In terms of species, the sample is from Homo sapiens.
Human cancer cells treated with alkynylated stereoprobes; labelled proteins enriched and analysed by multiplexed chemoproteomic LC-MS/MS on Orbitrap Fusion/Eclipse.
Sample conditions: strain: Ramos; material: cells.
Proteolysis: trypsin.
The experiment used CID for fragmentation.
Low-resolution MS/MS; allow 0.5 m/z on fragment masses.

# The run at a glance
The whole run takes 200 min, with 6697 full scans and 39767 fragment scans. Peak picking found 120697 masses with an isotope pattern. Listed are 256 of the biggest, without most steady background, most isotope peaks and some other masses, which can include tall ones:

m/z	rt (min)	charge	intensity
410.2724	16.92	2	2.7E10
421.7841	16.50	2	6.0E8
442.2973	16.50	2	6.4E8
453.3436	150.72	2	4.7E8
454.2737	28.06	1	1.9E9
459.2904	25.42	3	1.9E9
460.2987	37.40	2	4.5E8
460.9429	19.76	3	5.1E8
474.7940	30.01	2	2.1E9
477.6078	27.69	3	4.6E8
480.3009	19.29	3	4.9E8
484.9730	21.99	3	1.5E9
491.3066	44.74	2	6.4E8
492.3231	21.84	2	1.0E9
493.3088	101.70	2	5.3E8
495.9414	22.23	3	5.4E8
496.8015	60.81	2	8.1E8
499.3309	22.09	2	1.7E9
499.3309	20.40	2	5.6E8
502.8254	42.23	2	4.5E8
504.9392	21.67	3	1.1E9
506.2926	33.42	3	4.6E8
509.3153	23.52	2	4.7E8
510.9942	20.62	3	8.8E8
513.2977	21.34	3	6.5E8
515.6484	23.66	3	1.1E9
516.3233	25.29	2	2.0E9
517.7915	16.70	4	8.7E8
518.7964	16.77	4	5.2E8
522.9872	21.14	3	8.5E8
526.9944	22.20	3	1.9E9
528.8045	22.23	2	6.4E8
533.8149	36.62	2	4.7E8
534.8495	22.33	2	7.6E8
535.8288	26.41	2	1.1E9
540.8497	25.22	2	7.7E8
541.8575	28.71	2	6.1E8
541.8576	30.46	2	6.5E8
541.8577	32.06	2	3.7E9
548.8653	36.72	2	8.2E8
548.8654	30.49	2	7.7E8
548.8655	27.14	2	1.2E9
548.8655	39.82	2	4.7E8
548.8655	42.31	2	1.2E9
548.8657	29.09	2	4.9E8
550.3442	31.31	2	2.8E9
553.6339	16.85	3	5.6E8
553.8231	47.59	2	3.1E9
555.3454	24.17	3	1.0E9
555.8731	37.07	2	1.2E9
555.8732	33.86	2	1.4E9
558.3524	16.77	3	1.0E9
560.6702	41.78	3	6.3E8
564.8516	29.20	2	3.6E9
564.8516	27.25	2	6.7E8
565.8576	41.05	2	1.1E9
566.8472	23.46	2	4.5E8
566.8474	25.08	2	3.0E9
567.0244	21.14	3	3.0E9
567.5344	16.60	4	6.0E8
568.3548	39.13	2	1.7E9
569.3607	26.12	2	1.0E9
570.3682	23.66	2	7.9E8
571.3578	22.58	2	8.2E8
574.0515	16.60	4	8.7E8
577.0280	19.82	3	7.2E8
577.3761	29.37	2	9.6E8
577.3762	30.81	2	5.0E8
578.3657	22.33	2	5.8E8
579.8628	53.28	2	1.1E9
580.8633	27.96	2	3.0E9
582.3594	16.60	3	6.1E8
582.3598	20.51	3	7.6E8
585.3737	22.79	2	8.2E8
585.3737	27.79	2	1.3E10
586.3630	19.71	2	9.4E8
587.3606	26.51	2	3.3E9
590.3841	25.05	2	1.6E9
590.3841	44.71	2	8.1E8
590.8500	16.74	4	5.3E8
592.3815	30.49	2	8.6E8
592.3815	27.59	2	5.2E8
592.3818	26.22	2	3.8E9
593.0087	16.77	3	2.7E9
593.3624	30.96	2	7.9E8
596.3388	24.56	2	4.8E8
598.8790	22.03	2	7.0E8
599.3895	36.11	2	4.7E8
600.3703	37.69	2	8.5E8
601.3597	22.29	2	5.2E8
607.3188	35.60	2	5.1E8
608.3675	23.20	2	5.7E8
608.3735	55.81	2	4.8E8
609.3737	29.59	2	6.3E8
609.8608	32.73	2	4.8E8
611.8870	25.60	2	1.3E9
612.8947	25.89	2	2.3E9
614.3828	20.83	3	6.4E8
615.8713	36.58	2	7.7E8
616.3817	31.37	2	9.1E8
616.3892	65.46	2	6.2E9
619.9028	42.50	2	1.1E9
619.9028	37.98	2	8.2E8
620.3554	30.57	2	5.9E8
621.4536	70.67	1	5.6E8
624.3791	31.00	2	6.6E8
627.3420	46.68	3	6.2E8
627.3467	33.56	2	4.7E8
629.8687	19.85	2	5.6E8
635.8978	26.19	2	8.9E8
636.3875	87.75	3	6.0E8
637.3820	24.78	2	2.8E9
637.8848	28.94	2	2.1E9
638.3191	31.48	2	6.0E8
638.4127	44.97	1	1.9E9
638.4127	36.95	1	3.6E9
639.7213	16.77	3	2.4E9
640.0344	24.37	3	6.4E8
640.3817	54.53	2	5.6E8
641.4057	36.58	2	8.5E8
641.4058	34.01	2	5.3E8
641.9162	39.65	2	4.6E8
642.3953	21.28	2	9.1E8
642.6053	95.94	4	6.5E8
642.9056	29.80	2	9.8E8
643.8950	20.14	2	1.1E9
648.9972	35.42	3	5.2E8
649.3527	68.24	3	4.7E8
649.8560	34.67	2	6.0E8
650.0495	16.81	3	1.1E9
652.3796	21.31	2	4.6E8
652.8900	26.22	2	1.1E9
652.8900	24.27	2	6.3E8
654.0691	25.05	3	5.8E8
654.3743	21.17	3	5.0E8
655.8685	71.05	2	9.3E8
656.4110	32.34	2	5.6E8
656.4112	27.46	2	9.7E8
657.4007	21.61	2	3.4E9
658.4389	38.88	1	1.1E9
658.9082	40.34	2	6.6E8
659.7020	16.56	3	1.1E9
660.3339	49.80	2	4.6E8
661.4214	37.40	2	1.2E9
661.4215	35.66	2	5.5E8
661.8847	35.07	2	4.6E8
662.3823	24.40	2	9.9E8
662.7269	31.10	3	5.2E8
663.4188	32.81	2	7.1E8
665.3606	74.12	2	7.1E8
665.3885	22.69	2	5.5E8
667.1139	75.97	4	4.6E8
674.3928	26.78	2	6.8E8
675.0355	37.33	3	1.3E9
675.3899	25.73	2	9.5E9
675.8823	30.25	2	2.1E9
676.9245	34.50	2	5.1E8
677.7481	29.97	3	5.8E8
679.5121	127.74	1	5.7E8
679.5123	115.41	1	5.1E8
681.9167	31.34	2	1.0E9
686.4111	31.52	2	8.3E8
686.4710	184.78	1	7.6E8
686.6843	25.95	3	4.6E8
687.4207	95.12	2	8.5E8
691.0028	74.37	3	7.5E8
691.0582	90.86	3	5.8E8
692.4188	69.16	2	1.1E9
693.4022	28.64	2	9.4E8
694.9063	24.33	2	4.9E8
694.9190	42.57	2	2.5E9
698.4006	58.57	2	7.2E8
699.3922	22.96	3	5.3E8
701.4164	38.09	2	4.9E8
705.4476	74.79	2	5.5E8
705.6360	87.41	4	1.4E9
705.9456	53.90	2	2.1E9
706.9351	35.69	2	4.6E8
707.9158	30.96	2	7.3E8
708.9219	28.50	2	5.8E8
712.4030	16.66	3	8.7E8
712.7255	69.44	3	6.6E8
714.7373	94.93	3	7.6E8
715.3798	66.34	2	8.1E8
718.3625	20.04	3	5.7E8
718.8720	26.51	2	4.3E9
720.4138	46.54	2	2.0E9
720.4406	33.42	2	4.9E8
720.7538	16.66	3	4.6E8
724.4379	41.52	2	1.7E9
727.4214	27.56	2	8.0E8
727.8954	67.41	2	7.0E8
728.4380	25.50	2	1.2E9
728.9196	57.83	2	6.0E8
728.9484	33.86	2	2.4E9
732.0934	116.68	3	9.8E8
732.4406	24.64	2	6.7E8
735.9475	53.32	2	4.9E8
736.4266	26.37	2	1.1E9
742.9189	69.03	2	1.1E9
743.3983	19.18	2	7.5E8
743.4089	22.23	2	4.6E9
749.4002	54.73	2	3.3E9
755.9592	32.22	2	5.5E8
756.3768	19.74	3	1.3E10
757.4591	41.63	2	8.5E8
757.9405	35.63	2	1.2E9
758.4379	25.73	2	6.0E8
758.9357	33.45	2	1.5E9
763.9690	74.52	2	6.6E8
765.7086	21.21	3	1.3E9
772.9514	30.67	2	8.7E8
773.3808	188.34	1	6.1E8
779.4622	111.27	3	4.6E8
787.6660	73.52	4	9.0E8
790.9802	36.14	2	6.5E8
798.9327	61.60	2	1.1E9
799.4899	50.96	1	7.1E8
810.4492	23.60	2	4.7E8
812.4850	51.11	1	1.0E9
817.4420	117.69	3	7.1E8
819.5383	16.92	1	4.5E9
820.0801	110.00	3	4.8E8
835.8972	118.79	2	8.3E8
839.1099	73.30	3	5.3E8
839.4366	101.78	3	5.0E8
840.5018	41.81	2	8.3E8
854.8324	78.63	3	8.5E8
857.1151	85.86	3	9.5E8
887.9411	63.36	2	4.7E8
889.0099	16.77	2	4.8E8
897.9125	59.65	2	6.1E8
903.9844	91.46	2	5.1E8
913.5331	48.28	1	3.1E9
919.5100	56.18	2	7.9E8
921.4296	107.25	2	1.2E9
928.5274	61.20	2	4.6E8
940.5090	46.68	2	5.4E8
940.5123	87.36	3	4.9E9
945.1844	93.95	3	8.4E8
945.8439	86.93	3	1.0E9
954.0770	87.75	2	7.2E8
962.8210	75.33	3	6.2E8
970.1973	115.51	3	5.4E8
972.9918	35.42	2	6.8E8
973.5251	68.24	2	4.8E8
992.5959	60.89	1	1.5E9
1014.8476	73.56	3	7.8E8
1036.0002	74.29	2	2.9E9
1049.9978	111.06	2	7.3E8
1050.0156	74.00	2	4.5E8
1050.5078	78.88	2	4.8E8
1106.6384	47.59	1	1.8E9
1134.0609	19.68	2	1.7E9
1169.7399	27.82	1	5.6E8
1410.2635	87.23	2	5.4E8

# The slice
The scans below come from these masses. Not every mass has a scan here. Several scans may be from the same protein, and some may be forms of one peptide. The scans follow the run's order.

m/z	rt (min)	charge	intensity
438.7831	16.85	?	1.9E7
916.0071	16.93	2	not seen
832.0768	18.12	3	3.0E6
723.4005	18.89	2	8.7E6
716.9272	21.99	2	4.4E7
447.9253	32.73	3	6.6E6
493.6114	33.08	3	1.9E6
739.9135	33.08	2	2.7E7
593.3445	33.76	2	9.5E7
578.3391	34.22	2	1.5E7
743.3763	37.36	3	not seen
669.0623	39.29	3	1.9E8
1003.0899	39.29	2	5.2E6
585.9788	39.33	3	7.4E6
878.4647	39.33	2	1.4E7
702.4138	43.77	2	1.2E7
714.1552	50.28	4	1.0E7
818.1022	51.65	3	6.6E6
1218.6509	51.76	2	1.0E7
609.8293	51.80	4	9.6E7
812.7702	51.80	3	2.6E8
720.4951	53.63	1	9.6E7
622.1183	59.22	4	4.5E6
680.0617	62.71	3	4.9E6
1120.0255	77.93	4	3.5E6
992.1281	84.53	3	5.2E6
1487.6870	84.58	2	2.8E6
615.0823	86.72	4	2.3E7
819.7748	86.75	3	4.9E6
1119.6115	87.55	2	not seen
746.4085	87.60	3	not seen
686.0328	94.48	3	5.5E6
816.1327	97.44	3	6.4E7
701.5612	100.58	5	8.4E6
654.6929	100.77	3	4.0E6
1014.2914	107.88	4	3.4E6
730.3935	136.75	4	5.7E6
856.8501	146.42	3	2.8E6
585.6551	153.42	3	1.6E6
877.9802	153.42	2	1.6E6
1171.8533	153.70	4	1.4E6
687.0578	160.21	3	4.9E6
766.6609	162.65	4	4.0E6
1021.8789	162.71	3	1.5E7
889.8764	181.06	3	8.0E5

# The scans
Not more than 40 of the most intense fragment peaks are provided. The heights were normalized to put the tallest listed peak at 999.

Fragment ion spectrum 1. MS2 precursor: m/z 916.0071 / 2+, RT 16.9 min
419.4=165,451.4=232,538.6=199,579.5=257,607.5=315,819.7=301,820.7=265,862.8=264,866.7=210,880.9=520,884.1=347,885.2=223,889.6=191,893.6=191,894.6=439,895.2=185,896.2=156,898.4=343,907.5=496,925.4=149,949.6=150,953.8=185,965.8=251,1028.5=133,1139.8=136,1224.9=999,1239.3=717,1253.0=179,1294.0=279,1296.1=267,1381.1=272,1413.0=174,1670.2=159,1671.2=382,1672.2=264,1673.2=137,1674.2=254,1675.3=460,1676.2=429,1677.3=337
Top candidate: (tmtpro)-NSTPSSSSSLQK(tmtpro) - 99%
Protein: Sentrin-specific protease 1 (SENP1, Q9P0U3)
Explained peaks: y9 1224.9, prec-H2O 2+ 907.5, b3 607.5, y2 or a3 579.5, b7 965.8, y1 451.4, y5 866.7, y6 953.8, b10 1253.0, y11 1413.0, b1 419.4, b9 1139.8

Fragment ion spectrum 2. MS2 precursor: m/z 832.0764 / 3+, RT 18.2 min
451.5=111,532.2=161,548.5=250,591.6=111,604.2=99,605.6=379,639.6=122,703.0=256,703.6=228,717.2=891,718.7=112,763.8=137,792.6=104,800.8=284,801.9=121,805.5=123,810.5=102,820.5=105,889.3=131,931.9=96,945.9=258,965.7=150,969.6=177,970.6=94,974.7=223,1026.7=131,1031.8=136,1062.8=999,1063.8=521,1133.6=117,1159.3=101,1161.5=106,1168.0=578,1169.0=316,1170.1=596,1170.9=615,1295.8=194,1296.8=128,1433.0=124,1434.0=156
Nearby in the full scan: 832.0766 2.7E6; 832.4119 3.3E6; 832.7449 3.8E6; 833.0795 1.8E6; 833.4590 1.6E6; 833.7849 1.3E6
Top candidate: (tmtpro)-EC(cam)C(cam)SQGPTAHPSC(cam)LGPK(tmtpro) - 99%
Protein: Inactive tyrosine-protein kinase PRAG1 (PRAG1, Q86YV5)
Explained peaks: y7 1062.8, b10 2+ 717.2, y7 13C 1063.8, y3 605.6, b14 2+ 945.9, y2 548.5, b9 1295.8, b5 969.6, y7 2+ 532.2, y6 965.7, y12 2+ 763.8, b6 1026.7, b13 2+ 889.3, b9 13C 1296.8, b9-H2O 2+ 639.6, y4 718.7, y8-H2O 2+ 591.6, y1 451.5, b8-H2O 2+ 604.2, b5 13C 970.6

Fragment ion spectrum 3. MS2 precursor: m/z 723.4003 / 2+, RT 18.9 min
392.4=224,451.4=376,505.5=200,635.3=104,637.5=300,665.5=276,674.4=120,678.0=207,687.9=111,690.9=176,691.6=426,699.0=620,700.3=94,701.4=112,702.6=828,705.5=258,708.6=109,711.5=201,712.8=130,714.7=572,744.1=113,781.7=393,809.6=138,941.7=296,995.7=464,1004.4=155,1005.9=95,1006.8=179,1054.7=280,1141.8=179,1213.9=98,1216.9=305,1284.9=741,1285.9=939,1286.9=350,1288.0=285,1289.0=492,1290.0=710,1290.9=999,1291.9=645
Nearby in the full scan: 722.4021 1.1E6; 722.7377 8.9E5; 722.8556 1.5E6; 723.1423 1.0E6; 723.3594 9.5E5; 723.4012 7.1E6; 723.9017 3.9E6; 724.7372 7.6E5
Top candidate: (tmtpro)-SLC(cam)GSGEK(tmtpro) - 99%
Protein: Nucleolar MIF4G domain-containing protein 1 (NOM1, Q5C9Z4)
Explained peaks: prec-H2O 2+ 714.7, b7 995.7, y5 781.7, y1 451.4, y3 or a3 637.5, y6 941.7, y7 1054.7, b3 665.5, b1 392.4, b2 505.5, b5 809.6

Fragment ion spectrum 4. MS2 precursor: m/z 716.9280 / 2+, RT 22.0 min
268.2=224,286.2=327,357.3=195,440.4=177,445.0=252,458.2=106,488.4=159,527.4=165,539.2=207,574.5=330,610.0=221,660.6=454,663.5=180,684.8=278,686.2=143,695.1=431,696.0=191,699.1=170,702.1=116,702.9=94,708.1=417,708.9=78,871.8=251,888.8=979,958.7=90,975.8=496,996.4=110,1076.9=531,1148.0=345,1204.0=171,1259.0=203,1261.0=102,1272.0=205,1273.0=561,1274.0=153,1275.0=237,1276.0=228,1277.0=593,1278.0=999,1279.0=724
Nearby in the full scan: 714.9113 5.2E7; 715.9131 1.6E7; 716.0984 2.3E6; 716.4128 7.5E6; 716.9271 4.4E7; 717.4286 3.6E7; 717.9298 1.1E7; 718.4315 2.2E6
Top candidate: (ac)-ATAATSPALK(tmtpro)R - 99%
Protein: Conserved oligomeric Golgi complex subunit 1 (COG1, Q8WTW3)
Explained peaks: y5 888.8, y7 1076.9, y6 975.8, y10 2+ 660.6, prec-H2O 2+ 708.1, y8 1148.0, y8 2+ 574.5, b3 286.2, y5 2+ 445.0, y5-NH3 871.8, b3-H2O 268.2, y9 2+ 610.0, y7 2+ 539.2, b10 1259.0, b4 357.3, b5-H2O 440.4, b6-H2O 527.4, y6 2+ 488.4, b5 458.2, y6-NH3 958.7

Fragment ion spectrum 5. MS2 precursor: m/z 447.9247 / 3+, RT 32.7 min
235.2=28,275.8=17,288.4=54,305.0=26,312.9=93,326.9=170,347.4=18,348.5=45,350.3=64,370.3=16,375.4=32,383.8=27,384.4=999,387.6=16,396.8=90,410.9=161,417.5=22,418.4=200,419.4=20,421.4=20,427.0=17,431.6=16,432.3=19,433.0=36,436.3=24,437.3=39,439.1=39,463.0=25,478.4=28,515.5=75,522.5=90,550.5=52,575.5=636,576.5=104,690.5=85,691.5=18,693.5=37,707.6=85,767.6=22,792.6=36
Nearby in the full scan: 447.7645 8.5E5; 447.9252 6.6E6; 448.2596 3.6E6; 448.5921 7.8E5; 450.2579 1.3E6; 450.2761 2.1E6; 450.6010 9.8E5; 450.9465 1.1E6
Top candidate: (tmtpro)-LPHDPGVFR - 99%
Protein: ETS domain-containing transcription factor ERF (ERF, P50548)
Explained peaks: b4 2+ 384.4, y5 575.5, b1 418.4, b3 2+ 326.9, y5 13C 576.5, y6 690.5, b2 515.5, y5 2+ 288.4, b5 2+ 433.0, b4-H2O 2+ 375.4, y4 478.4, y8 2+ 463.0, b4 767.6, b1 13C 419.4, y3 421.4, y6 13C 691.5

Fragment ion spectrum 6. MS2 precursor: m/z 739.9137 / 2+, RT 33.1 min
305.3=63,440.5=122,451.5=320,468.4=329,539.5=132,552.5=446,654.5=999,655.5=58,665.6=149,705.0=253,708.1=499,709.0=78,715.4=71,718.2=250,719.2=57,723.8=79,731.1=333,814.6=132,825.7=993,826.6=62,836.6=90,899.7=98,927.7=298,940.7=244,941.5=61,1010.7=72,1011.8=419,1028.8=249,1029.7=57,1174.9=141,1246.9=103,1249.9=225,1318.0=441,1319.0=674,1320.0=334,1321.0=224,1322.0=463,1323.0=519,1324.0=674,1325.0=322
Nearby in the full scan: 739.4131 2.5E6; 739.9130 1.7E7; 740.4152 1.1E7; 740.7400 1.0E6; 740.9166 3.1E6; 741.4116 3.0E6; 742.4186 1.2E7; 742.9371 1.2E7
Top candidate: (tmtpro)-YADC(cam)ITK(tmtpro) - 99%
Protein: Sentrin-specific protease 1 (SENP1, Q9P0U3)
Explained peaks: b3 654.5, y4 825.7, y2 552.5, y6 1011.8, prec-H2O 2+ 731.1, b1 468.4, y1 451.5, b5 927.7, b6 1028.8, y5 940.7, y3 665.6, b2 539.5, b4 814.6, a1 440.5, a5 899.7, b6-H2O 1010.7, y4 13C 826.6, y5 13C 941.5, b3 13C 655.5, b6 13C 1029.7

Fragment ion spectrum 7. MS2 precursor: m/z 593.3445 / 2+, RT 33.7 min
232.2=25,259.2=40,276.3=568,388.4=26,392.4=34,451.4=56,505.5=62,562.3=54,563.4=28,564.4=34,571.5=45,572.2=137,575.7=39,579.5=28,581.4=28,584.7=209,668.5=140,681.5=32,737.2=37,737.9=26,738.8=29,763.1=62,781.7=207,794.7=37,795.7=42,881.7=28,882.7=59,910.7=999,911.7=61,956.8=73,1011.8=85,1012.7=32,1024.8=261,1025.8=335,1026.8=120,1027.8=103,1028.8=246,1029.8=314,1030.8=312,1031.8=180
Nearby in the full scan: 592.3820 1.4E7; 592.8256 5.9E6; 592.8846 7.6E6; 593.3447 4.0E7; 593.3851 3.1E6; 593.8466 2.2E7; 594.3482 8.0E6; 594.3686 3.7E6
Top candidate: (tmtpro)-SLYLETR - 99%
Protein: Sentrin-specific protease 1 (SENP1, Q9P0U3)
Explained peaks: b5 910.7, y2 276.3, prec-H2O 2+ 584.7, b4 781.7, b3 668.5, b6 1011.8, b2 505.5, b5 13C 911.7, a5 882.7, y2-NH3 259.2, y6 794.7, b1 392.4, b6 13C 1012.7, y5 681.5, y3-NH3 388.4

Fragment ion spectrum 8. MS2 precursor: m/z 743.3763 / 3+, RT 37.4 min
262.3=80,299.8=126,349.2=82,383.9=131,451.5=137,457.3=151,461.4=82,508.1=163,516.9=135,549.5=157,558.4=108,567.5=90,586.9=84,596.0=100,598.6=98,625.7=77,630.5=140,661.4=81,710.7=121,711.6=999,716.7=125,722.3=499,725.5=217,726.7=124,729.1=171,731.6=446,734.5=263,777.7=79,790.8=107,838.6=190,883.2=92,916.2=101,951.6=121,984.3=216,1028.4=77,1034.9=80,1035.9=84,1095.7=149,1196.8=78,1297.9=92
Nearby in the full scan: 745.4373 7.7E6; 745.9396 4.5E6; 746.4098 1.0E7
Top candidate: (tmtpro)-GVHVSFTTGSTDSLASDSR - 99%
Protein: Inactive tyrosine-protein kinase PRAG1 (PRAG1, Q86YV5)
Explained peaks: b17 2+ 984.3, b14-H2O 2+ 838.6, y11 1095.7, b10-H2O 2+ 630.5, b7 2+ 516.9, b3 2+ 299.8, y9 951.6, b13 2+ 790.8, b9 2+ 596.0, y12 2+ or b3 598.6, b15 2+ 883.2, b8 2+ 567.5, b9-H2O 2+ 586.9, b4 2+ 349.2, b2 461.4, y2 262.3, y12 1196.8

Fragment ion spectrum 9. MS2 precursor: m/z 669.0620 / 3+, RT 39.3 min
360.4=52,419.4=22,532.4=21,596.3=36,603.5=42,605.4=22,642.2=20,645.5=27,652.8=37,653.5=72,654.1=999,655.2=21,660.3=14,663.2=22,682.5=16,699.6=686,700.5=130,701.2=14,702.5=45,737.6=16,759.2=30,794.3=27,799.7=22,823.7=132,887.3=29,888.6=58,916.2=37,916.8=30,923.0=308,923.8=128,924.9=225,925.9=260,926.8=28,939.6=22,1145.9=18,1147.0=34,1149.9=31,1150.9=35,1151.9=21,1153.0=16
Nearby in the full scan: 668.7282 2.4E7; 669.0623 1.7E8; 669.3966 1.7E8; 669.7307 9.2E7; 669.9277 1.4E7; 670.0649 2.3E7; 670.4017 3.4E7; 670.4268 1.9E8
Top candidate: (tmtpro)-NIAVGK(tmtpro)DPLEGQR - 99%
Protein: AH receptor-interacting protein (AIP, O00170)
Explained peaks: b7 2+ 654.1, y6 699.6, b10 2+ 823.7, y6 13C 700.5, y3 360.4, b3 603.5, b12 2+ 916.2, y9 2+ 652.8, b9 2+ 759.2, y12 2+ 794.3, prec-H2O 3+ 663.2, b1 419.4, b2 532.4

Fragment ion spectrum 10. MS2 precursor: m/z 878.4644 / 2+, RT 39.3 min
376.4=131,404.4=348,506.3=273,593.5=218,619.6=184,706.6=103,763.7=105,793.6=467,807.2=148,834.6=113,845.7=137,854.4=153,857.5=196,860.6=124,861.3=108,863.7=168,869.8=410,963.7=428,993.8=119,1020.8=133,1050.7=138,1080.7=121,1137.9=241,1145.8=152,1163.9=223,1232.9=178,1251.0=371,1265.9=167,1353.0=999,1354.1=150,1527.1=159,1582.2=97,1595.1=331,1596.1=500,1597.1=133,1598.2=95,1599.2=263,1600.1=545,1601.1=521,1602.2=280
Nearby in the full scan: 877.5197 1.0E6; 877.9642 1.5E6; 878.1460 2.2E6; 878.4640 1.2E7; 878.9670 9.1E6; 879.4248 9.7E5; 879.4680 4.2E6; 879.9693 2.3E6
Top candidate: (tmtpro)-VSQGSAESLSPSFR - 99%
Protein: Inactive tyrosine-protein kinase PRAG1 (PRAG1, Q86YV5)
Explained peaks: y13 1353.0, y7 793.6, b7 963.7, prec-H2O 2+ 869.8, b10 1251.0, b1 404.4, y4 506.3, y11 1137.9, b9 1163.9, y5 593.5, b3 619.6, b10-H2O 1232.9, y12 1265.9, b9-H2O 1145.8, y13 13C 1354.1, b8 1050.7, a1 376.4, y10 1080.7, y9 993.8, b6 834.6, b5 763.7, y6 706.6, b13 1582.2

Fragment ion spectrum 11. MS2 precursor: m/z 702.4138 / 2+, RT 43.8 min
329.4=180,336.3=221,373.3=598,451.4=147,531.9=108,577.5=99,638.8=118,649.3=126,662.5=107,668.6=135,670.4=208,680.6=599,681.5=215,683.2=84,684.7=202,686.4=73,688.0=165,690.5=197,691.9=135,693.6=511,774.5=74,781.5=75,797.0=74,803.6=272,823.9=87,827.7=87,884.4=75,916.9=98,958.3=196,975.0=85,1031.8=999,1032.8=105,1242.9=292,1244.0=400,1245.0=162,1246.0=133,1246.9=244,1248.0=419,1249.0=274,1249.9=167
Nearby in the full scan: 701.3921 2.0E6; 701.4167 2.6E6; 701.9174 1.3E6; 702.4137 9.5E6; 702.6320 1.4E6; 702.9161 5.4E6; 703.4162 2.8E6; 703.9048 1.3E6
Top candidate: (tmtpro)-GSQILLDTPR - 99%
Protein: S100P-binding protein (S100PBP, Q96BU1)
Explained peaks: b7 1031.8, y3 373.3, prec-H2O 2+ 693.6, b5 803.6, b4 690.5, a4 662.5, b7 13C 1032.8, b3 577.5, b6 916.9, y7 827.7

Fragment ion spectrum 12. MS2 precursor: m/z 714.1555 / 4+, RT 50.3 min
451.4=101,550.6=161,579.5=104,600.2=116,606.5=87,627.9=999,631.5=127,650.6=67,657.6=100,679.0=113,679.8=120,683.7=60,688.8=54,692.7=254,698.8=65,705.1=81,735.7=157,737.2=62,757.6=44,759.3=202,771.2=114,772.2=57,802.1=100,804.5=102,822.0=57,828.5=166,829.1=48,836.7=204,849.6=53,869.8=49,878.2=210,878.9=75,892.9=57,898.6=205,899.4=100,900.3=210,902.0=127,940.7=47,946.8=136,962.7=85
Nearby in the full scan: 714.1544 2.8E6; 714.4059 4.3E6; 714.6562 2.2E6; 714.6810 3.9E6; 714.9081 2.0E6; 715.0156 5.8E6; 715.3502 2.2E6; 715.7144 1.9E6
Top candidate: (tmtpro)-QPAFTIHVDEAEK(tmtpro)EAQK(tmtpro) - 99%
Protein: Cyclin-A2 (CCNA2, P20248)
Explained peaks: b13 3+ 692.7, y10 2+ 878.2, y9 2+ 828.5, b7 2+ 550.6, b14 3+ 735.7, y11 2+ 946.8, b8 2+ 600.2, y8 2+ 771.2, y2 579.5, y1 451.4, b9 2+ 657.6, b16 3+ or y16-H2O 3+ 802.1, y5 2+ 606.5, b6 962.7, y3 650.6, b12 2+ 822.0, b5 849.6, b11 2+ 757.6

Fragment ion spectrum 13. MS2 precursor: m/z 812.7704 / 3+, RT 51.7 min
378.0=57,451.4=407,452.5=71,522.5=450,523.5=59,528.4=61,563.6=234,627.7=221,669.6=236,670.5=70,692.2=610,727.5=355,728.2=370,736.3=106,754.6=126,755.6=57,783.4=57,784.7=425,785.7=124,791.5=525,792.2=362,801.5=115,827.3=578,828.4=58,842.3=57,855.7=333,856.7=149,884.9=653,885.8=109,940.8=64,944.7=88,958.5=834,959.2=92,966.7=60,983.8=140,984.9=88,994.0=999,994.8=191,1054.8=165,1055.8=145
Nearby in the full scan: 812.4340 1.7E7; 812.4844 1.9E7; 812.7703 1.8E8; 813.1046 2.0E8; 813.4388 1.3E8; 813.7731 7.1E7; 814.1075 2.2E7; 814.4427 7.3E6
Top candidate: (tmtpro)-AHAAVWNAQEAQADFAK(tmtpro) - 99%
Protein: AH receptor-interacting protein (AIP, O00170)
Explained peaks: b16 2+ 994.0, b14 2+ 884.9, y10 2+ or b10 2+ 692.2, b13 2+ 827.3, b12 2+ 791.5, y2 522.5, y4 784.7, y1 451.4, b11 2+ 727.5, y5 855.7, y3 669.6, b8 2+ 563.6, b9 2+ 627.7, y7 or b7 1054.8, y5 13C 856.7, y6 983.8, b5 754.6, y4 13C 785.7, y6 13C 984.9, y1 13C 452.5, y3 13C 670.5, b6 940.8, y6-NH3 966.7, y2 13C 523.5, y12 2+ 842.3, b5 2+ 378.0, b5 13C 755.6

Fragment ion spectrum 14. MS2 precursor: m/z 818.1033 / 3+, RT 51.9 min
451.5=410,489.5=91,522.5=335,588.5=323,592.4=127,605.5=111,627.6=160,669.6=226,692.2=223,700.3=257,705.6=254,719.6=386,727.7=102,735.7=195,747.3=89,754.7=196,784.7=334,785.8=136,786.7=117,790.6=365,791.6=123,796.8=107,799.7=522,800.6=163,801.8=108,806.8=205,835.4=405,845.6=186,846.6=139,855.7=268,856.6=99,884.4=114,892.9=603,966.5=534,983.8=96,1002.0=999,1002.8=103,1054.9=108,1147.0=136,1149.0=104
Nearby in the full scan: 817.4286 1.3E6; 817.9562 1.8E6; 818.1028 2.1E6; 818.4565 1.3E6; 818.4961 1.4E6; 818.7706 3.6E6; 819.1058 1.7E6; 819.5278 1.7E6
Against scan 13, the neutral mass is about 16.00 Da heavier. The peaks in common include scan 13's b5, y1, y2, y3, y4, y5 and y6. Shifted by that mass, divided by the ion's charge: that scan's b11 2+ to 735.7, b12 2+ to 799.7, b13 2+ to 835.4, b14 2+ to 892.9, b16 2+ to 1002.0.
Top candidate: (tmtpro)-AHAAVW(ox)NAQEAQADFAK(tmtpro) - 50%; or (tmtpro)-AH(ox)AAVWNAQEAQADFAK(tmtpro) - 20%; or other - 30%
Same sequence; the site is what is uncertain.
Protein: AH receptor-interacting protein (AIP, O00170), if the peptide is right
Explained peaks for the leading candidate: b16 2+ 1002.0, b14 2+ 892.9, b15 2+ 966.5, b12 2+ 799.7, y1 451.5, b13 2+ 835.4, b12-H2O 2+ 790.6, y2 522.5, y4 784.7, y5 855.7, b10 2+ 700.3, y3 669.6, y10 2+ 692.2, b5 754.7, b11 2+ 735.7, y4 13C 785.8, y8 2+ 592.4, y7 1054.9, y5 13C 856.6, y6 983.8

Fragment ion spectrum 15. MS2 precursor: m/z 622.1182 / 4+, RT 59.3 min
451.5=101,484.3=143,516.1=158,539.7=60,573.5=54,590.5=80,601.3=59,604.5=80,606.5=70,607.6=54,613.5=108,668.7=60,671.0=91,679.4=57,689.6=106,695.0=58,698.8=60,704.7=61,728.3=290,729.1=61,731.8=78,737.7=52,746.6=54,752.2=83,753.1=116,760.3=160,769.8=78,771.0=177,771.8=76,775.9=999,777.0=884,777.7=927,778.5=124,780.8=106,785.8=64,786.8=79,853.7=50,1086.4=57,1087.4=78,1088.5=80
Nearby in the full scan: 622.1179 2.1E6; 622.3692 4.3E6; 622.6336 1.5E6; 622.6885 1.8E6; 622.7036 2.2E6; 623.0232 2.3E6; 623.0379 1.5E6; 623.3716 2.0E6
Top candidate: (tmtpro)-DK(tmtpro)DMLEDK(tmtpro)FK(tmtpro) - 98%
Protein: Bromodomain-containing protein 7 (BRD7, Q9NPI1)
Explained peaks: b7 2+ 728.3, y7 2+ 760.3, y3 2+ 516.1, b3 2+ 484.3, y9 3+ 689.6, y1 451.5, b6 2+ 671.0, b5 2+ 606.5, y4 2+ 573.5

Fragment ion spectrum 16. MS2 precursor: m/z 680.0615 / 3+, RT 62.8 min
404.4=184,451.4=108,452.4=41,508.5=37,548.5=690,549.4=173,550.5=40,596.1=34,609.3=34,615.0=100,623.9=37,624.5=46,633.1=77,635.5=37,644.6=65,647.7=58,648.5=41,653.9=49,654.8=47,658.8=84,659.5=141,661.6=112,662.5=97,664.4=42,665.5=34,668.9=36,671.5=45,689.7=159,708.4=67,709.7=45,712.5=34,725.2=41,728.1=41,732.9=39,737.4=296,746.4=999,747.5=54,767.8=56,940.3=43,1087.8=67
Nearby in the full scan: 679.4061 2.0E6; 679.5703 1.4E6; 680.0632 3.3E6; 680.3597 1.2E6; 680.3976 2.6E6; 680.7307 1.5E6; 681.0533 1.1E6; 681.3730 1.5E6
Top candidate: (tmtpro)-VPSEQSSGTSLLPK(tmtpro) - 90%
Protein: S100P-binding protein (S100PBP, Q96BU1)
Explained peaks: b12 2+ 746.4, y2 548.5, b12-H2O 2+ or b12-NH3 2+ 737.4, b1 404.4, y2 13C 549.4, b11 2+ 689.7, y3 661.6, y1 451.4, b10 2+ 633.1, y3-NH3 644.6, y1 13C 452.4

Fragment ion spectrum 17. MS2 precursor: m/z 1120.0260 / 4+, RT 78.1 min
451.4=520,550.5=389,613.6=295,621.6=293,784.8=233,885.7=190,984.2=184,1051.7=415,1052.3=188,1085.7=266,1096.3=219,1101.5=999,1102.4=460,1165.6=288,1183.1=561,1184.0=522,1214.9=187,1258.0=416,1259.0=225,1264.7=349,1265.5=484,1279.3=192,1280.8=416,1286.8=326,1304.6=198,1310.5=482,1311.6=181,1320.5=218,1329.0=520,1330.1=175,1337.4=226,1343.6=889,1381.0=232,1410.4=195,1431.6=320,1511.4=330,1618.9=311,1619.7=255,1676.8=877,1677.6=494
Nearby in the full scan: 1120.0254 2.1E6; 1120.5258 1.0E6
Top candidate: (tmtpro)-LTC(cam)NK(tmtpro)PC(cam)C(cam)DSGDAIYYC(cam)ATC(cam)SEDPGSTYAVK(tmtpro) picked at isotope +1 - 45%; or (tmtpro)-LTC(cam)N(deam)K(tmtpro)PC(cam)C(cam)DSGDAIYYC(cam)ATC(cam)SEDPGSTYAVK(tmtpro) - 40%; or other - 15%
Deamidation and a 13C precursor both add about 1 Da.
Protein: Inactive tyrosine-protein kinase PRAG1 (PRAG1, Q86YV5), if the peptide is right
Explained peaks for the leading candidate: b14 2+ 1101.5, y1 451.4, y2 550.5, b5 2+ 613.6, y3 621.6, y4 784.8, y20-H2O 2+ 1279.3, y5 885.7

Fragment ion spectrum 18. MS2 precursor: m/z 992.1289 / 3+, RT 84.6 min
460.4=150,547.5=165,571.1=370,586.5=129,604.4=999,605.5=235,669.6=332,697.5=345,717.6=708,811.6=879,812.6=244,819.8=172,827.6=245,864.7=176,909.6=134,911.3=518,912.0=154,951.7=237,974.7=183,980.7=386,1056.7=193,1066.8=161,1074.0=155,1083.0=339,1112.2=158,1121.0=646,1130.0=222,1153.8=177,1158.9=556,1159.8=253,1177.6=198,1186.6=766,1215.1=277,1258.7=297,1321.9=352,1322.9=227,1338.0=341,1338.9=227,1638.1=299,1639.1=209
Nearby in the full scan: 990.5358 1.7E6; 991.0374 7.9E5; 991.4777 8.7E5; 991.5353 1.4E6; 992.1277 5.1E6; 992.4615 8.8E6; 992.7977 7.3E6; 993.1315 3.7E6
Top candidate: (tmtpro)-SAAYNPSYYSDNPSSDSFLGSGDLR - 99%
Protein: Sentrin-specific protease 1 (SENP1, Q9P0U3)
Explained peaks: y6 604.4, b5 811.6, y7 717.6, b8 1158.9, b9 1321.9, b4 697.5, y13 1338.0, y13 2+ 669.6, b12 1638.1, b8 13C 1159.8, y16 2+ 827.6, b5 13C 812.6, y9 951.7, y6 13C 605.5, y13 13C 1338.9, b9 13C 1322.9, b18 2+ 1130.0, b12 13C 1639.1, y11 1153.8, y8 864.7, b12 2+ 819.8, y5 547.5, y10 1066.8, y20-H2O 2+ 1074.0, y4 460.4, y6-H2O 586.5

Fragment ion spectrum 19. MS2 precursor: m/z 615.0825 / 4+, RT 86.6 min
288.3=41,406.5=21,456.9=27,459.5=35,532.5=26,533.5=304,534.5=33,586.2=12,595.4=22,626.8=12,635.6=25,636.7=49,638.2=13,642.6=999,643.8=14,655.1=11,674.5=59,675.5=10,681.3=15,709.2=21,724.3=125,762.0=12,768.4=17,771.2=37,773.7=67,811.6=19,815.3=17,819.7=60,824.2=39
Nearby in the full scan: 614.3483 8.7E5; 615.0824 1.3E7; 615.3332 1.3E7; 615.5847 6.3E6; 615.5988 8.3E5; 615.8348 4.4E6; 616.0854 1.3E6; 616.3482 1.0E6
Top candidate: (tmtpro)-LDLRDPAALFETHGAEEIR - 99%
Protein: Conserved oligomeric Golgi complex subunit 1 (COG1, Q8WTW3)
Explained peaks: y17 3+ or y11-H2O 2+ 642.6, b2 533.5, b17 3+ 724.3, b11 2+ 773.7, y6 674.5, y2 288.3, b12 2+ 824.2, y14 2+ 771.2, b5 2+ 459.5, b2 13C 534.5, y8 2+ 456.9, b9 2+ 635.6, b10 2+ 709.2, y7 2+ 406.5, y6 13C 675.5

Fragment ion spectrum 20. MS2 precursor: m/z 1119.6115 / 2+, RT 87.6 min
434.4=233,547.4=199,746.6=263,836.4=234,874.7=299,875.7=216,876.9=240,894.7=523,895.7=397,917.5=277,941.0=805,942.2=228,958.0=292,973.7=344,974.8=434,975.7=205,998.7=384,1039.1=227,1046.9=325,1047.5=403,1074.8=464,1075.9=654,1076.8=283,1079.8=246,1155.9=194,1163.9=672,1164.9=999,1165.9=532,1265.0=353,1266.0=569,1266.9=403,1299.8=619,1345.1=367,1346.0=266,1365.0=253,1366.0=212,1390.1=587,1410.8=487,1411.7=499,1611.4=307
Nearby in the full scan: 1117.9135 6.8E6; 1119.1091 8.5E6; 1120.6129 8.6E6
Top candidate: (tmtpro)-ELAQQVTPGDIVSTYGVR picked at isotope +1 - 80%; or other - 20%
Protein: Bromodomain-containing protein 7 (BRD7, Q9NPI1), if the peptide is right
Explained peaks: y11 1163.9, y8 894.7, b7 1074.8, y12 1265.0, b6 973.7, a7 1046.9, b5 874.7, b4 or y14 2+ 746.6, b1 434.4, b5 13C 875.7, b2 547.4

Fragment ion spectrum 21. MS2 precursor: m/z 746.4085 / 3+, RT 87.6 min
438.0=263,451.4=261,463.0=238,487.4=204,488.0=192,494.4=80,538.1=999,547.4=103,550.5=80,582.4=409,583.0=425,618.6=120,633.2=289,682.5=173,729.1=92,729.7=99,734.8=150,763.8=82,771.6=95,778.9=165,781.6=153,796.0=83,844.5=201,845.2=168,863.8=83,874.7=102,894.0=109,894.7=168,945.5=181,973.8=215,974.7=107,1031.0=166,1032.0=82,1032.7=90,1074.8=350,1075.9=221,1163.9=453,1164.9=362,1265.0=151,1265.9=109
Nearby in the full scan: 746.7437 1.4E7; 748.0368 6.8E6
Top candidate: (tmtpro)-ELAQQVTPGDIVSTYGVR - 99%
Protein: Bromodomain-containing protein 7 (BRD7, Q9NPI1)
Explained peaks: b7 2+ 538.1, y11 1163.9, y11 2+ 582.4, y11 13C 1164.9, b7 1074.8, y12 2+ 633.2, b5 2+ 438.0, b7 13C 1075.9, b6 973.8, y6 682.5, y8 894.7, b12 2+ 778.9, y7 781.6, y12 1265.0, b3 618.6, y12 13C 1265.9, b6 13C 974.7, b2 547.4, b5 874.7, b11 2+ 729.1, b14-H2O 2+ 863.8, y4 494.4

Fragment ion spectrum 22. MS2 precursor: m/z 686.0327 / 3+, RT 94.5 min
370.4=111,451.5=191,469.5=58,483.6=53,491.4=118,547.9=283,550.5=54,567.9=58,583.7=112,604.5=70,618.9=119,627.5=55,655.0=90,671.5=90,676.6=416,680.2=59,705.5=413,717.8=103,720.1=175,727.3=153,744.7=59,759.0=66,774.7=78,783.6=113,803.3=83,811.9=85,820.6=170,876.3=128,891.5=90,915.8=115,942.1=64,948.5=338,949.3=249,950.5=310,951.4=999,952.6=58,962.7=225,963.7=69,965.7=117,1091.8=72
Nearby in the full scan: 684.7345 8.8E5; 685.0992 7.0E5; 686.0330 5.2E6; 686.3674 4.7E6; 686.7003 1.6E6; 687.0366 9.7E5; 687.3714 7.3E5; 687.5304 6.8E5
Top candidate: (tmtpro)-YRDLIEAADTIGQMR - 99%
Protein: Conserved oligomeric Golgi complex subunit 1 (COG1, Q8WTW3)
Explained peaks: b9 2+ 676.6, y6 705.5, b6 2+ 547.9, y9 962.7, y7 820.6, b10 2+ 727.3, b13 2+ 876.3, b8 2+ 618.9, y4 491.4, b5 965.7, b11 2+ 783.6, b7 2+ 583.7, b3 2+ 370.4, y8 891.5, b12 2+ 811.9, b11-H2O 2+ 774.7, y10 1091.8, y5 604.5, y9 13C 963.7, prec-H2O 3+ 680.2, b5 2+ 483.6

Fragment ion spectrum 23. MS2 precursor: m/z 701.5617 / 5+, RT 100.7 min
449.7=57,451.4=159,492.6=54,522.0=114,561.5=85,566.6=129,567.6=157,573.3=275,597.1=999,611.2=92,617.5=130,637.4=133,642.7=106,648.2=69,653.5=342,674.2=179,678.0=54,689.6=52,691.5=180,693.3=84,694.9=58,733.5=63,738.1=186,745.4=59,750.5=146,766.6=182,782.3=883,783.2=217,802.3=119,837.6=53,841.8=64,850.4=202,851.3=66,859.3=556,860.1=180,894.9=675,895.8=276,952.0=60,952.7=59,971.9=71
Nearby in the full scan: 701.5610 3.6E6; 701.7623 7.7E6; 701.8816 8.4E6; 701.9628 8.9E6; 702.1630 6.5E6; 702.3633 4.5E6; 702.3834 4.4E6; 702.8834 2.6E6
Top candidate: EHSSLGHADLDALQQNPQPLIFHMEMLK(tmtpro) - 90%
Protein: AH receptor-interacting protein (AIP, O00170)
Explained peaks: y10 2+ 782.3, b16 2+ 859.3, b14 2+ 738.1, y1 451.4, b12 2+ 617.5, b15 2+ or b8-NH3 802.3, b6 611.2, y9 2+ 733.5

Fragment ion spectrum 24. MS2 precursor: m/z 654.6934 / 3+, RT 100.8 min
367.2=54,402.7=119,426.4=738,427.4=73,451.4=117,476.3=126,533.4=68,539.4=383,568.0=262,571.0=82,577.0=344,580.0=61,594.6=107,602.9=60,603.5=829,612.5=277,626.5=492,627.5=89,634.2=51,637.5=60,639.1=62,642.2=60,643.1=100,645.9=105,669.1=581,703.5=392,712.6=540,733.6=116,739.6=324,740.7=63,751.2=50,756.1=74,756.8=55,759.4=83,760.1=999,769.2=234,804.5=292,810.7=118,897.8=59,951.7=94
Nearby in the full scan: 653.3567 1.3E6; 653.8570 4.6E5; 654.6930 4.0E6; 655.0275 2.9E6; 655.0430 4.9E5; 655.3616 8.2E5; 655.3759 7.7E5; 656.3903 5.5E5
Top candidate: (tmtpro)-EDALAFNSAISLPGPR - 99%
Protein: Cyclin-A2 (CCNA2, P20248)
Explained peaks: b12-H2O 2+ 760.1, b9-H2O 2+ 603.5, y4 426.4, b10 2+ 669.1, b11 2+ 712.6, y6 626.5, b11-H2O 2+ 703.5, y5 539.4, b8 2+ 577.0, y7 739.6, b5 804.5, b9 2+ 612.5, b8-H2O 2+ 568.0, b12 2+ 769.2, y8 810.7, b4 733.6, b6 951.7, y6 13C 627.5, y11-H2O 2+ 571.0, y15-H2O 2+ 756.1, y4 13C 427.4, b7 2+ 533.4, y7 13C 740.7, y11 2+ 580.0, y9 897.8

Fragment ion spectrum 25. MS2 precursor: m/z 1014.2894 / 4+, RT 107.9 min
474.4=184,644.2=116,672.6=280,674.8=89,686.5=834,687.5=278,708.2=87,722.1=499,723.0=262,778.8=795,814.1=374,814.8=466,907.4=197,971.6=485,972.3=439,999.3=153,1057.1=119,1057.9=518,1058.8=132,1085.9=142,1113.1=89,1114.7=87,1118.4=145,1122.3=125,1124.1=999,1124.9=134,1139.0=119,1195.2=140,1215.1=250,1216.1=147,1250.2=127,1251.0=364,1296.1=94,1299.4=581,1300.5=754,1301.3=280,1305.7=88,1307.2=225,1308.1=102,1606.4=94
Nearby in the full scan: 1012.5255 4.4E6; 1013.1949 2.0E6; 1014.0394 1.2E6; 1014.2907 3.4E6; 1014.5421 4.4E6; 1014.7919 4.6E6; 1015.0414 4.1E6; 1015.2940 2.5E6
Top candidate: (tmtpro)-K(tmtpro)EEYQGVIAWQGDYGEFVIK(tmtpro)DPDEVAR - 99%
Protein: ETS domain-containing transcription factor ERF (ERF, P50548) (or a close relative)
Explained peaks: y6 or y15 3+ 686.5, b8 2+ 778.8, y16 2+ 1057.9, b7 2+ 722.1, y14 2+ 971.6, b9 2+ 814.1, b6 2+ 672.6, y18 2+ 1215.1, b10 2+ 907.4, y4 474.4, y19 2+ 1250.2, b13 2+ 1057.1, b14 2+ 1139.0, b5 2+ 644.2, b17-H2O 2+ 1296.1, b17 2+ 1305.7

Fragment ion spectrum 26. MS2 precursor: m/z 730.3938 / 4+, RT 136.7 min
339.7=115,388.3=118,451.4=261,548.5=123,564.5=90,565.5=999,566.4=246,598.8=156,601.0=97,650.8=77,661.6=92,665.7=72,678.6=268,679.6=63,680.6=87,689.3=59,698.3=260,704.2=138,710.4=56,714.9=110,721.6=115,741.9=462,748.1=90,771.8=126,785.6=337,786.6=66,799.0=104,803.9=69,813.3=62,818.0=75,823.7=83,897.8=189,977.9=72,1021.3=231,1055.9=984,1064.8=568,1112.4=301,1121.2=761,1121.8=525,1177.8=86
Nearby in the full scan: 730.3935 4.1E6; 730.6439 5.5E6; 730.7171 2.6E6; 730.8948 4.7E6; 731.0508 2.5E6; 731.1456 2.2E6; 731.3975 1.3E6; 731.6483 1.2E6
Top candidate: (tmtpro)-LVVEEYYEVLDHC(cam)SSILNK(tmtpro) - 90%
Protein: AH receptor-interacting protein (AIP, O00170)
Explained peaks: y2 565.5, b15-H2O 2+ 1055.9, b16 2+ 1121.2, b15 2+ 1064.8, b16-H2O 2+ 1112.4, y3 678.6, y1 451.4, y2 13C 566.4, b14 2+ 1021.3, b12 2+ 897.8, b10 2+ 771.8, y2-NH3 548.5, y3 2+ 339.7, b9 2+ 714.9, b7 2+ 601.0, y3-NH3 661.6, y9-H2O 2+ 680.6, b17 2+ 1177.8, b13 2+ 977.9, y3 13C 679.6, y9 2+ 689.3

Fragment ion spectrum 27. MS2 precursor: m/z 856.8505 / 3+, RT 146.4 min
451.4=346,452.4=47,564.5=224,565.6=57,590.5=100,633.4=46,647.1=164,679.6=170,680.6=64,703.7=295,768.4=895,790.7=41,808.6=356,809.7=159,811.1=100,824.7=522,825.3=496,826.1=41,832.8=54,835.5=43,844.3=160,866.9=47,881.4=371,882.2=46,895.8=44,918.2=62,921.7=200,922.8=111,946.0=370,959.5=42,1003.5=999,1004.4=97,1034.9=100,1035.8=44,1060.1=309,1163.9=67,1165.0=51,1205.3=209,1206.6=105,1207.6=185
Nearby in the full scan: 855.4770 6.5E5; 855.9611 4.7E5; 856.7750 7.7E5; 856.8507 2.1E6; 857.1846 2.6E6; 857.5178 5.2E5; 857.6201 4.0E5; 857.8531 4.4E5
Top candidate: (tmtpro)-K(tmtpro)ESPELLELIEDLK(tmtpro) - 99%
Protein: Something about silencing protein 10 (UTP3, Q9NQZ2)
Explained peaks: b12 2+ 1003.5, b8 2+ 768.4, b9 2+ 824.7, b10 2+ 881.4, b11 2+ 946.0, y4 808.6, y1 451.4, b7 2+ 703.7, y2 564.5, y5 921.7, y3 679.6, b6 2+ 647.1, y4 13C 809.7, y5 13C 922.8, y6 1034.9, b5 2+ 590.5, y7 1163.9, y3 13C 680.6, y2 13C 565.6, y7 13C 1165.0, b2 866.9, y1 13C 452.4, y6 13C 1035.8, y4-H2O 790.7

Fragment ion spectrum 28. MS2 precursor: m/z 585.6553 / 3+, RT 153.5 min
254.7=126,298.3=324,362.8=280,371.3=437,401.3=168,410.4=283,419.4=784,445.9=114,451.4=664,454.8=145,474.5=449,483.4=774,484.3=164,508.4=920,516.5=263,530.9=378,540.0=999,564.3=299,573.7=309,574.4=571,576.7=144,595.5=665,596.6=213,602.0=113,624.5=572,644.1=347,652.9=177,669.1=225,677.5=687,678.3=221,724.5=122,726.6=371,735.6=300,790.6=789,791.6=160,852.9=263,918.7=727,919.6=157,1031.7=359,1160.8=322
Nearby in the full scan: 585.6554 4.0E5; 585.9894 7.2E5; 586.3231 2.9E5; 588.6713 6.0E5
Top candidate: DGLDYILGALESGK(tmtpro) - 99%
Protein: Nucleolar MIF4G domain-containing protein 1 (NOM1, Q5C9Z4)
Explained peaks: y8 2+ 540.0, y2 508.4, b7 790.6, y5 2+ 419.4, y7 2+ 483.4, b9 918.7, b6 677.5, y3 595.5, y1 451.4, b12 2+ 624.5, b10 1031.7, b13-H2O 2+ 644.1, b11 1160.8, y11 2+ 735.6, b5 564.3, y4 2+ 362.8, b10 2+ 516.5, y10-H2O 2+ 669.1, b13 2+ 652.9, b4 401.3, b7 13C 791.6, b9 13C 919.6, y2 2+ 254.7, y4 724.5

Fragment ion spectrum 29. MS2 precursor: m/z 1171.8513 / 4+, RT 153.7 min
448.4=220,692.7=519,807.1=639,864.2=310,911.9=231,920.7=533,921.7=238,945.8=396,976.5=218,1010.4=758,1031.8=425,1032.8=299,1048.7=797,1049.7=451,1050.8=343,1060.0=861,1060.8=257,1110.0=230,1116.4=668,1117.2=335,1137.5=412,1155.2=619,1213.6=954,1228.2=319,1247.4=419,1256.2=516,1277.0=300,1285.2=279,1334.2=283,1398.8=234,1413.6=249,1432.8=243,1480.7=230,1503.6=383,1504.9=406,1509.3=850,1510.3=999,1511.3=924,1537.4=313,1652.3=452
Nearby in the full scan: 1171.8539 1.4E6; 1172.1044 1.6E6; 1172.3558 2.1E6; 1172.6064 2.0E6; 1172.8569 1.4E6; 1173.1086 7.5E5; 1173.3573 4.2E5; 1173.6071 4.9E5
Top candidate: (tmtpro)-SK(tmtpro)DEEADNDNYEVLFNLEELK(tmtpro)LDQPFIDC(cam)IR - 90%
Protein: Prolyl endopeptidase-like (PREPL, Q4J6C6)
Explained peaks: b13 2+ 1060.0, y8 1048.7, b12 2+ 1010.4, b14 2+ 1116.4, b9 2+ 807.1, y7 920.7, b7 2+ 692.7, y8 13C 1049.7, b11 2+ 945.8, b10 2+ 864.2, y19 2+ 1334.2, y7 13C 921.7, y20 2+ 1398.8, y12 2+ 911.9, b8-NH3 1480.7, y3 448.4, y13 2+ 976.5

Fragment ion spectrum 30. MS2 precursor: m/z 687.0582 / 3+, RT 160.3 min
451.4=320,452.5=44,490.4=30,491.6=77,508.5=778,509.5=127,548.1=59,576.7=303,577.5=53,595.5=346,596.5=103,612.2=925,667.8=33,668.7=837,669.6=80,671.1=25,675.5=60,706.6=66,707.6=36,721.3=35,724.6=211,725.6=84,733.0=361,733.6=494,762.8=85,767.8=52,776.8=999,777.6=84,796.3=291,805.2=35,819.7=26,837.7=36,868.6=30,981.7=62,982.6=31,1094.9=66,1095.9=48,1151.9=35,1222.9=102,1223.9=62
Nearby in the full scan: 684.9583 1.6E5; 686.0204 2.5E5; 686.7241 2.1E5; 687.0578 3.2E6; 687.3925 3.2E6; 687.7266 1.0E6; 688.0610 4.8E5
Against scan 28, the neutral mass is about 304.21 Da heavier. The peaks in common include scan 28's y1, y2, y3 and y4. Moved by the same mass, divided by the ion's charge: scan 28's b5 to 868.6, b6 to 981.7, b7 to 1094.9, b9 to 1222.9, b10 2+ to 668.7.
Top candidate: (tmtpro)-DGLDYILGALESGK(tmtpro) - 99%
Protein: Nucleolar MIF4G domain-containing protein 1 (NOM1, Q5C9Z4)
Explained peaks: b12 2+ 776.8, b9 2+ 612.2, b10 2+ 668.7, y2 508.5, b11 2+ 733.0, y3 595.5, y1 451.4, b8 2+ 576.7, b13-H2O 2+ 796.3, y4 724.6, y2 13C 509.5, b9 1222.9, y4 13C 725.6, b7 1094.9, y4-H2O 706.6, b9 13C 1223.9, b6 981.7, b7 2+ 548.1, b7 13C 1095.9, y1 13C 452.5, y5 837.7, b8 1151.9, b13 2+ 805.2, b6 13C 982.6, b5 868.6, y2-H2O 490.4, y5-H2O 819.7

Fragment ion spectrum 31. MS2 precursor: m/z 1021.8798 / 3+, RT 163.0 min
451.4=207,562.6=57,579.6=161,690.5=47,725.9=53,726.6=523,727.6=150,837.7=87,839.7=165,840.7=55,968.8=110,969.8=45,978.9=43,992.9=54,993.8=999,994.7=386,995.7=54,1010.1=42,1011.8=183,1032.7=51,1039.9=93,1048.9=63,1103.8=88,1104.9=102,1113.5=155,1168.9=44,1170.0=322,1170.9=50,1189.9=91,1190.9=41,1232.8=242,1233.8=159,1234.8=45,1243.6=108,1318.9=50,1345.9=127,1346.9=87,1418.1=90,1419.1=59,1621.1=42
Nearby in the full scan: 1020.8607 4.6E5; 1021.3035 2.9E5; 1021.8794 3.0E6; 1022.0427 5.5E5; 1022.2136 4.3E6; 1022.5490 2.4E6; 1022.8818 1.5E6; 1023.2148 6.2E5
Top candidate: (tmtpro)-AVTNFGVPVEVFDSEEAEIFQK(tmtpro) - 99%
Protein: Bromodomain-containing protein 7 (BRD7, Q9NPI1)
Explained peaks: b7 993.8, y3 726.6, b7 13C 994.7, b19 2+ 1170.0, y1 451.4, y4 839.7, y2 579.6, b18 2+ 1113.5, y3 13C 727.6, y5 968.8, b20 2+ 1243.6, y6 1039.9, b9 1189.9, b11 1418.1, b5 837.7, b17 2+ 1048.9, b11 13C 1419.1, y2-NH3 562.6, b10 1318.9, b4 690.5, y5 13C 969.8, y7 1168.9, y14-H2O 2+ 978.9, b9 13C 1190.9

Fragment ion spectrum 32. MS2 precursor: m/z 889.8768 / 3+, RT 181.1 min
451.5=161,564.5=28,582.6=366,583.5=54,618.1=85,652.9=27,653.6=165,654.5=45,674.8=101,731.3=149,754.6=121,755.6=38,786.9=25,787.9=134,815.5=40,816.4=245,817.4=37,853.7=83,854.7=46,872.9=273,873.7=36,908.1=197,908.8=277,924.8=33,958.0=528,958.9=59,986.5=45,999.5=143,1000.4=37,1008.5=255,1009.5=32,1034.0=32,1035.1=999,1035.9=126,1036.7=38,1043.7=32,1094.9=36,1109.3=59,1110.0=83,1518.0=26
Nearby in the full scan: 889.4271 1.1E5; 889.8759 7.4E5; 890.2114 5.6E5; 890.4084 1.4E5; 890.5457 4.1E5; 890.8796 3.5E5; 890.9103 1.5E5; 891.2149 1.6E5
Top candidate: (tmtpro)-IAAQGFTVAAILLGLAVTAMK(tmtpro) - 90%
Protein: HIG1 domain family member 2A, mitochondrial (HIGD2A, Q9BW72)
Explained peaks: b19-H2O 2+ 1035.1, b17 2+ 958.0, y2 582.6, b15 2+ 872.9, b18 2+ 1008.5, b14 2+ 816.4, b16 2+ 908.1, y3 653.6, y1 451.5, b12 2+ 731.3, b18-H2O 2+ 999.5, b13 2+ 787.9, y4 754.6, b11 2+ 674.8, b10 2+ 618.1, y5 853.7, b20 2+ 1109.3, y2 13C 583.5, y5 13C 854.7, y3 13C 654.5, y4 13C 755.6, y8 1094.9, y6 924.8, b19 2+ 1043.7, y2-H2O 564.5

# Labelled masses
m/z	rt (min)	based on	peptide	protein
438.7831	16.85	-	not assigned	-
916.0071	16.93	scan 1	(tmtpro)-NSTPSSSSSLQK(tmtpro)	SENP1
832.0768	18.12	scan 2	(tmtpro)-EC(cam)C(cam)SQGPTAHPSC(cam)LGPK(tmtpro)	PRAG1
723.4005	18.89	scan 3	(tmtpro)-SLC(cam)GSGEK(tmtpro)	NOM1
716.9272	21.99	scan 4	(ac)-ATAATSPALK(tmtpro)R	COG1
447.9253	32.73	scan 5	(tmtpro)-LPHDPGVFR	ERF
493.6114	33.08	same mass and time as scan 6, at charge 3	(tmtpro)-YADC(cam)ITK(tmtpro)	SENP1
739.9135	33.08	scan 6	(tmtpro)-YADC(cam)ITK(tmtpro)	SENP1
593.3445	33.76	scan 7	(tmtpro)-SLYLETR	SENP1
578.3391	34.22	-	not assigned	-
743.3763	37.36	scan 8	(tmtpro)-GVHVSFTTGSTDSLASDSR	PRAG1
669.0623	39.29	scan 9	(tmtpro)-NIAVGK(tmtpro)DPLEGQR	AIP
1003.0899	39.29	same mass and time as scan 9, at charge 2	(tmtpro)-NIAVGK(tmtpro)DPLEGQR	AIP
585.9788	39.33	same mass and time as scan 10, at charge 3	(tmtpro)-VSQGSAESLSPSFR	PRAG1
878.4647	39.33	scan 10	(tmtpro)-VSQGSAESLSPSFR	PRAG1
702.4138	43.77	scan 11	(tmtpro)-GSQILLDTPR	S100PBP
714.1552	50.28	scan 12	(tmtpro)-QPAFTIHVDEAEK(tmtpro)EAQK(tmtpro)	CCNA2
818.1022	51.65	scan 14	(tmtpro)-AHAAVW(ox)NAQEAQADFAK(tmtpro) (uncertain)	AIP, if the peptide is right
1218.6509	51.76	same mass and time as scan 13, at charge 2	(tmtpro)-AHAAVWNAQEAQADFAK(tmtpro)	AIP
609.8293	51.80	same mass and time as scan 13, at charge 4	(tmtpro)-AHAAVWNAQEAQADFAK(tmtpro)	AIP
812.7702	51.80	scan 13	(tmtpro)-AHAAVWNAQEAQADFAK(tmtpro)	AIP
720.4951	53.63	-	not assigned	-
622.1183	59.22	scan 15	(tmtpro)-DK(tmtpro)DMLEDK(tmtpro)FK(tmtpro)	BRD7
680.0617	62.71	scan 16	(tmtpro)-VPSEQSSGTSLLPK(tmtpro)	S100PBP
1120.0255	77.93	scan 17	(tmtpro)-LTC(cam)NK(tmtpro)PC(cam)C(cam)DSGDAIYYC(cam)ATC(cam)SEDPGSTYAVK(tmtpro) picked at isotope +1 (only a guess)	PRAG1, if the peptide is right
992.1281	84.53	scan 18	(tmtpro)-SAAYNPSYYSDNPSSDSFLGSGDLR	SENP1
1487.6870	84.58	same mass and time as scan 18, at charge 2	(tmtpro)-SAAYNPSYYSDNPSSDSFLGSGDLR	SENP1
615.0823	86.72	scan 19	(tmtpro)-LDLRDPAALFETHGAEEIR	COG1
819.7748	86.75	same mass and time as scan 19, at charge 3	(tmtpro)-LDLRDPAALFETHGAEEIR	COG1
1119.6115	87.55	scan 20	(tmtpro)-ELAQQVTPGDIVSTYGVR picked at isotope +1 (uncertain)	BRD7, if the peptide is right
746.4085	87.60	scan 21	(tmtpro)-ELAQQVTPGDIVSTYGVR	BRD7
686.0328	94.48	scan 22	(tmtpro)-YRDLIEAADTIGQMR	COG1
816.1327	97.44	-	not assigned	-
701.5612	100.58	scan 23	EHSSLGHADLDALQQNPQPLIFHMEMLK(tmtpro)	AIP
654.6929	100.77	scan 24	(tmtpro)-EDALAFNSAISLPGPR	CCNA2
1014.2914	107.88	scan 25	(tmtpro)-K(tmtpro)EEYQGVIAWQGDYGEFVIK(tmtpro)DPDEVAR	ERF (or a close relative)
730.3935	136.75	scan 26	(tmtpro)-LVVEEYYEVLDHC(cam)SSILNK(tmtpro)	AIP
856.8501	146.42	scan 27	(tmtpro)-K(tmtpro)ESPELLELIEDLK(tmtpro)	UTP3
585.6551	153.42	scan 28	DGLDYILGALESGK(tmtpro)	NOM1
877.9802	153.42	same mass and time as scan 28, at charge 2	DGLDYILGALESGK(tmtpro)	NOM1
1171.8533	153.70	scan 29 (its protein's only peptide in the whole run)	(tmtpro)-SK(tmtpro)DEEADNDNYEVLFNLEELK(tmtpro)LDQPFIDC(cam)IR	PREPL (rests on one peptide)
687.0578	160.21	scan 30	(tmtpro)-DGLDYILGALESGK(tmtpro)	NOM1
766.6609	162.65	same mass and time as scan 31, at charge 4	(tmtpro)-AVTNFGVPVEVFDSEEAEIFQK(tmtpro)	BRD7
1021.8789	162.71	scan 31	(tmtpro)-AVTNFGVPVEVFDSEEAEIFQK(tmtpro)	BRD7
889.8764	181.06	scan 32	(tmtpro)-IAAQGFTVAAILLGLAVTAMK(tmtpro)	HIGD2A

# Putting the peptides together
- Scans 1, 6, 7 and 18: 4 peptides of Sentrin-specific protease 1 (SENP1, Q9P0U3). These scans cover residues 64-88, 100-111, 117-123 and 610-616 of its 644 residues.
- Scans 2, 8 and 10: 3 peptides of Inactive tyrosine-protein kinase PRAG1 (PRAG1, Q86YV5). These scans cover residues 310-326 and 736-768 of its 1406 residues. Scan 17 may belong here too.
- Scans 3, 28 and 30: 2 peptides of Nucleolar MIF4G domain-containing protein 1 (NOM1, Q5C9Z4). These scans cover residues 214-227 and 330-337 of its 860 residues.
- Scans 4, 19 and 22: 3 peptides of Conserved oligomeric Golgi complex subunit 1 (COG1, Q8WTW3). These scans cover residues 2-31 and 56-70 of its 980 residues.
- Scans 5 and 25: 2 peptides of ETS domain-containing transcription factor ERF (ERF, P50548). These scans cover residues 39-65 and 225-233 of its 548 residues. 1 of the peptides could also come from a close relative.
- Scans 9, 13, 23 and 26: 4 peptides of AH receptor-interacting protein (AIP, O00170). These scans cover residues 107-119, 129-156, 242-260 and 274-290 of its 330 residues. Scan 14 may belong here too.
- Scans 11 and 16: 2 peptides of S100P-binding protein (S100PBP, Q96BU1). These scans cover residues 6-19 and 87-96 of its 408 residues.
- Scans 12 and 24: 2 peptides of Cyclin-A2 (CCNA2, P20248). These scans cover residues 96-112 and 123-138 of its 432 residues.
- Scans 15, 21 and 31: 3 peptides of Bromodomain-containing protein 7 (BRD7, Q9NPI1). These scans cover residues 298-307, 523-544 and 595-612 of its 651 residues. Scan 20 may belong here too.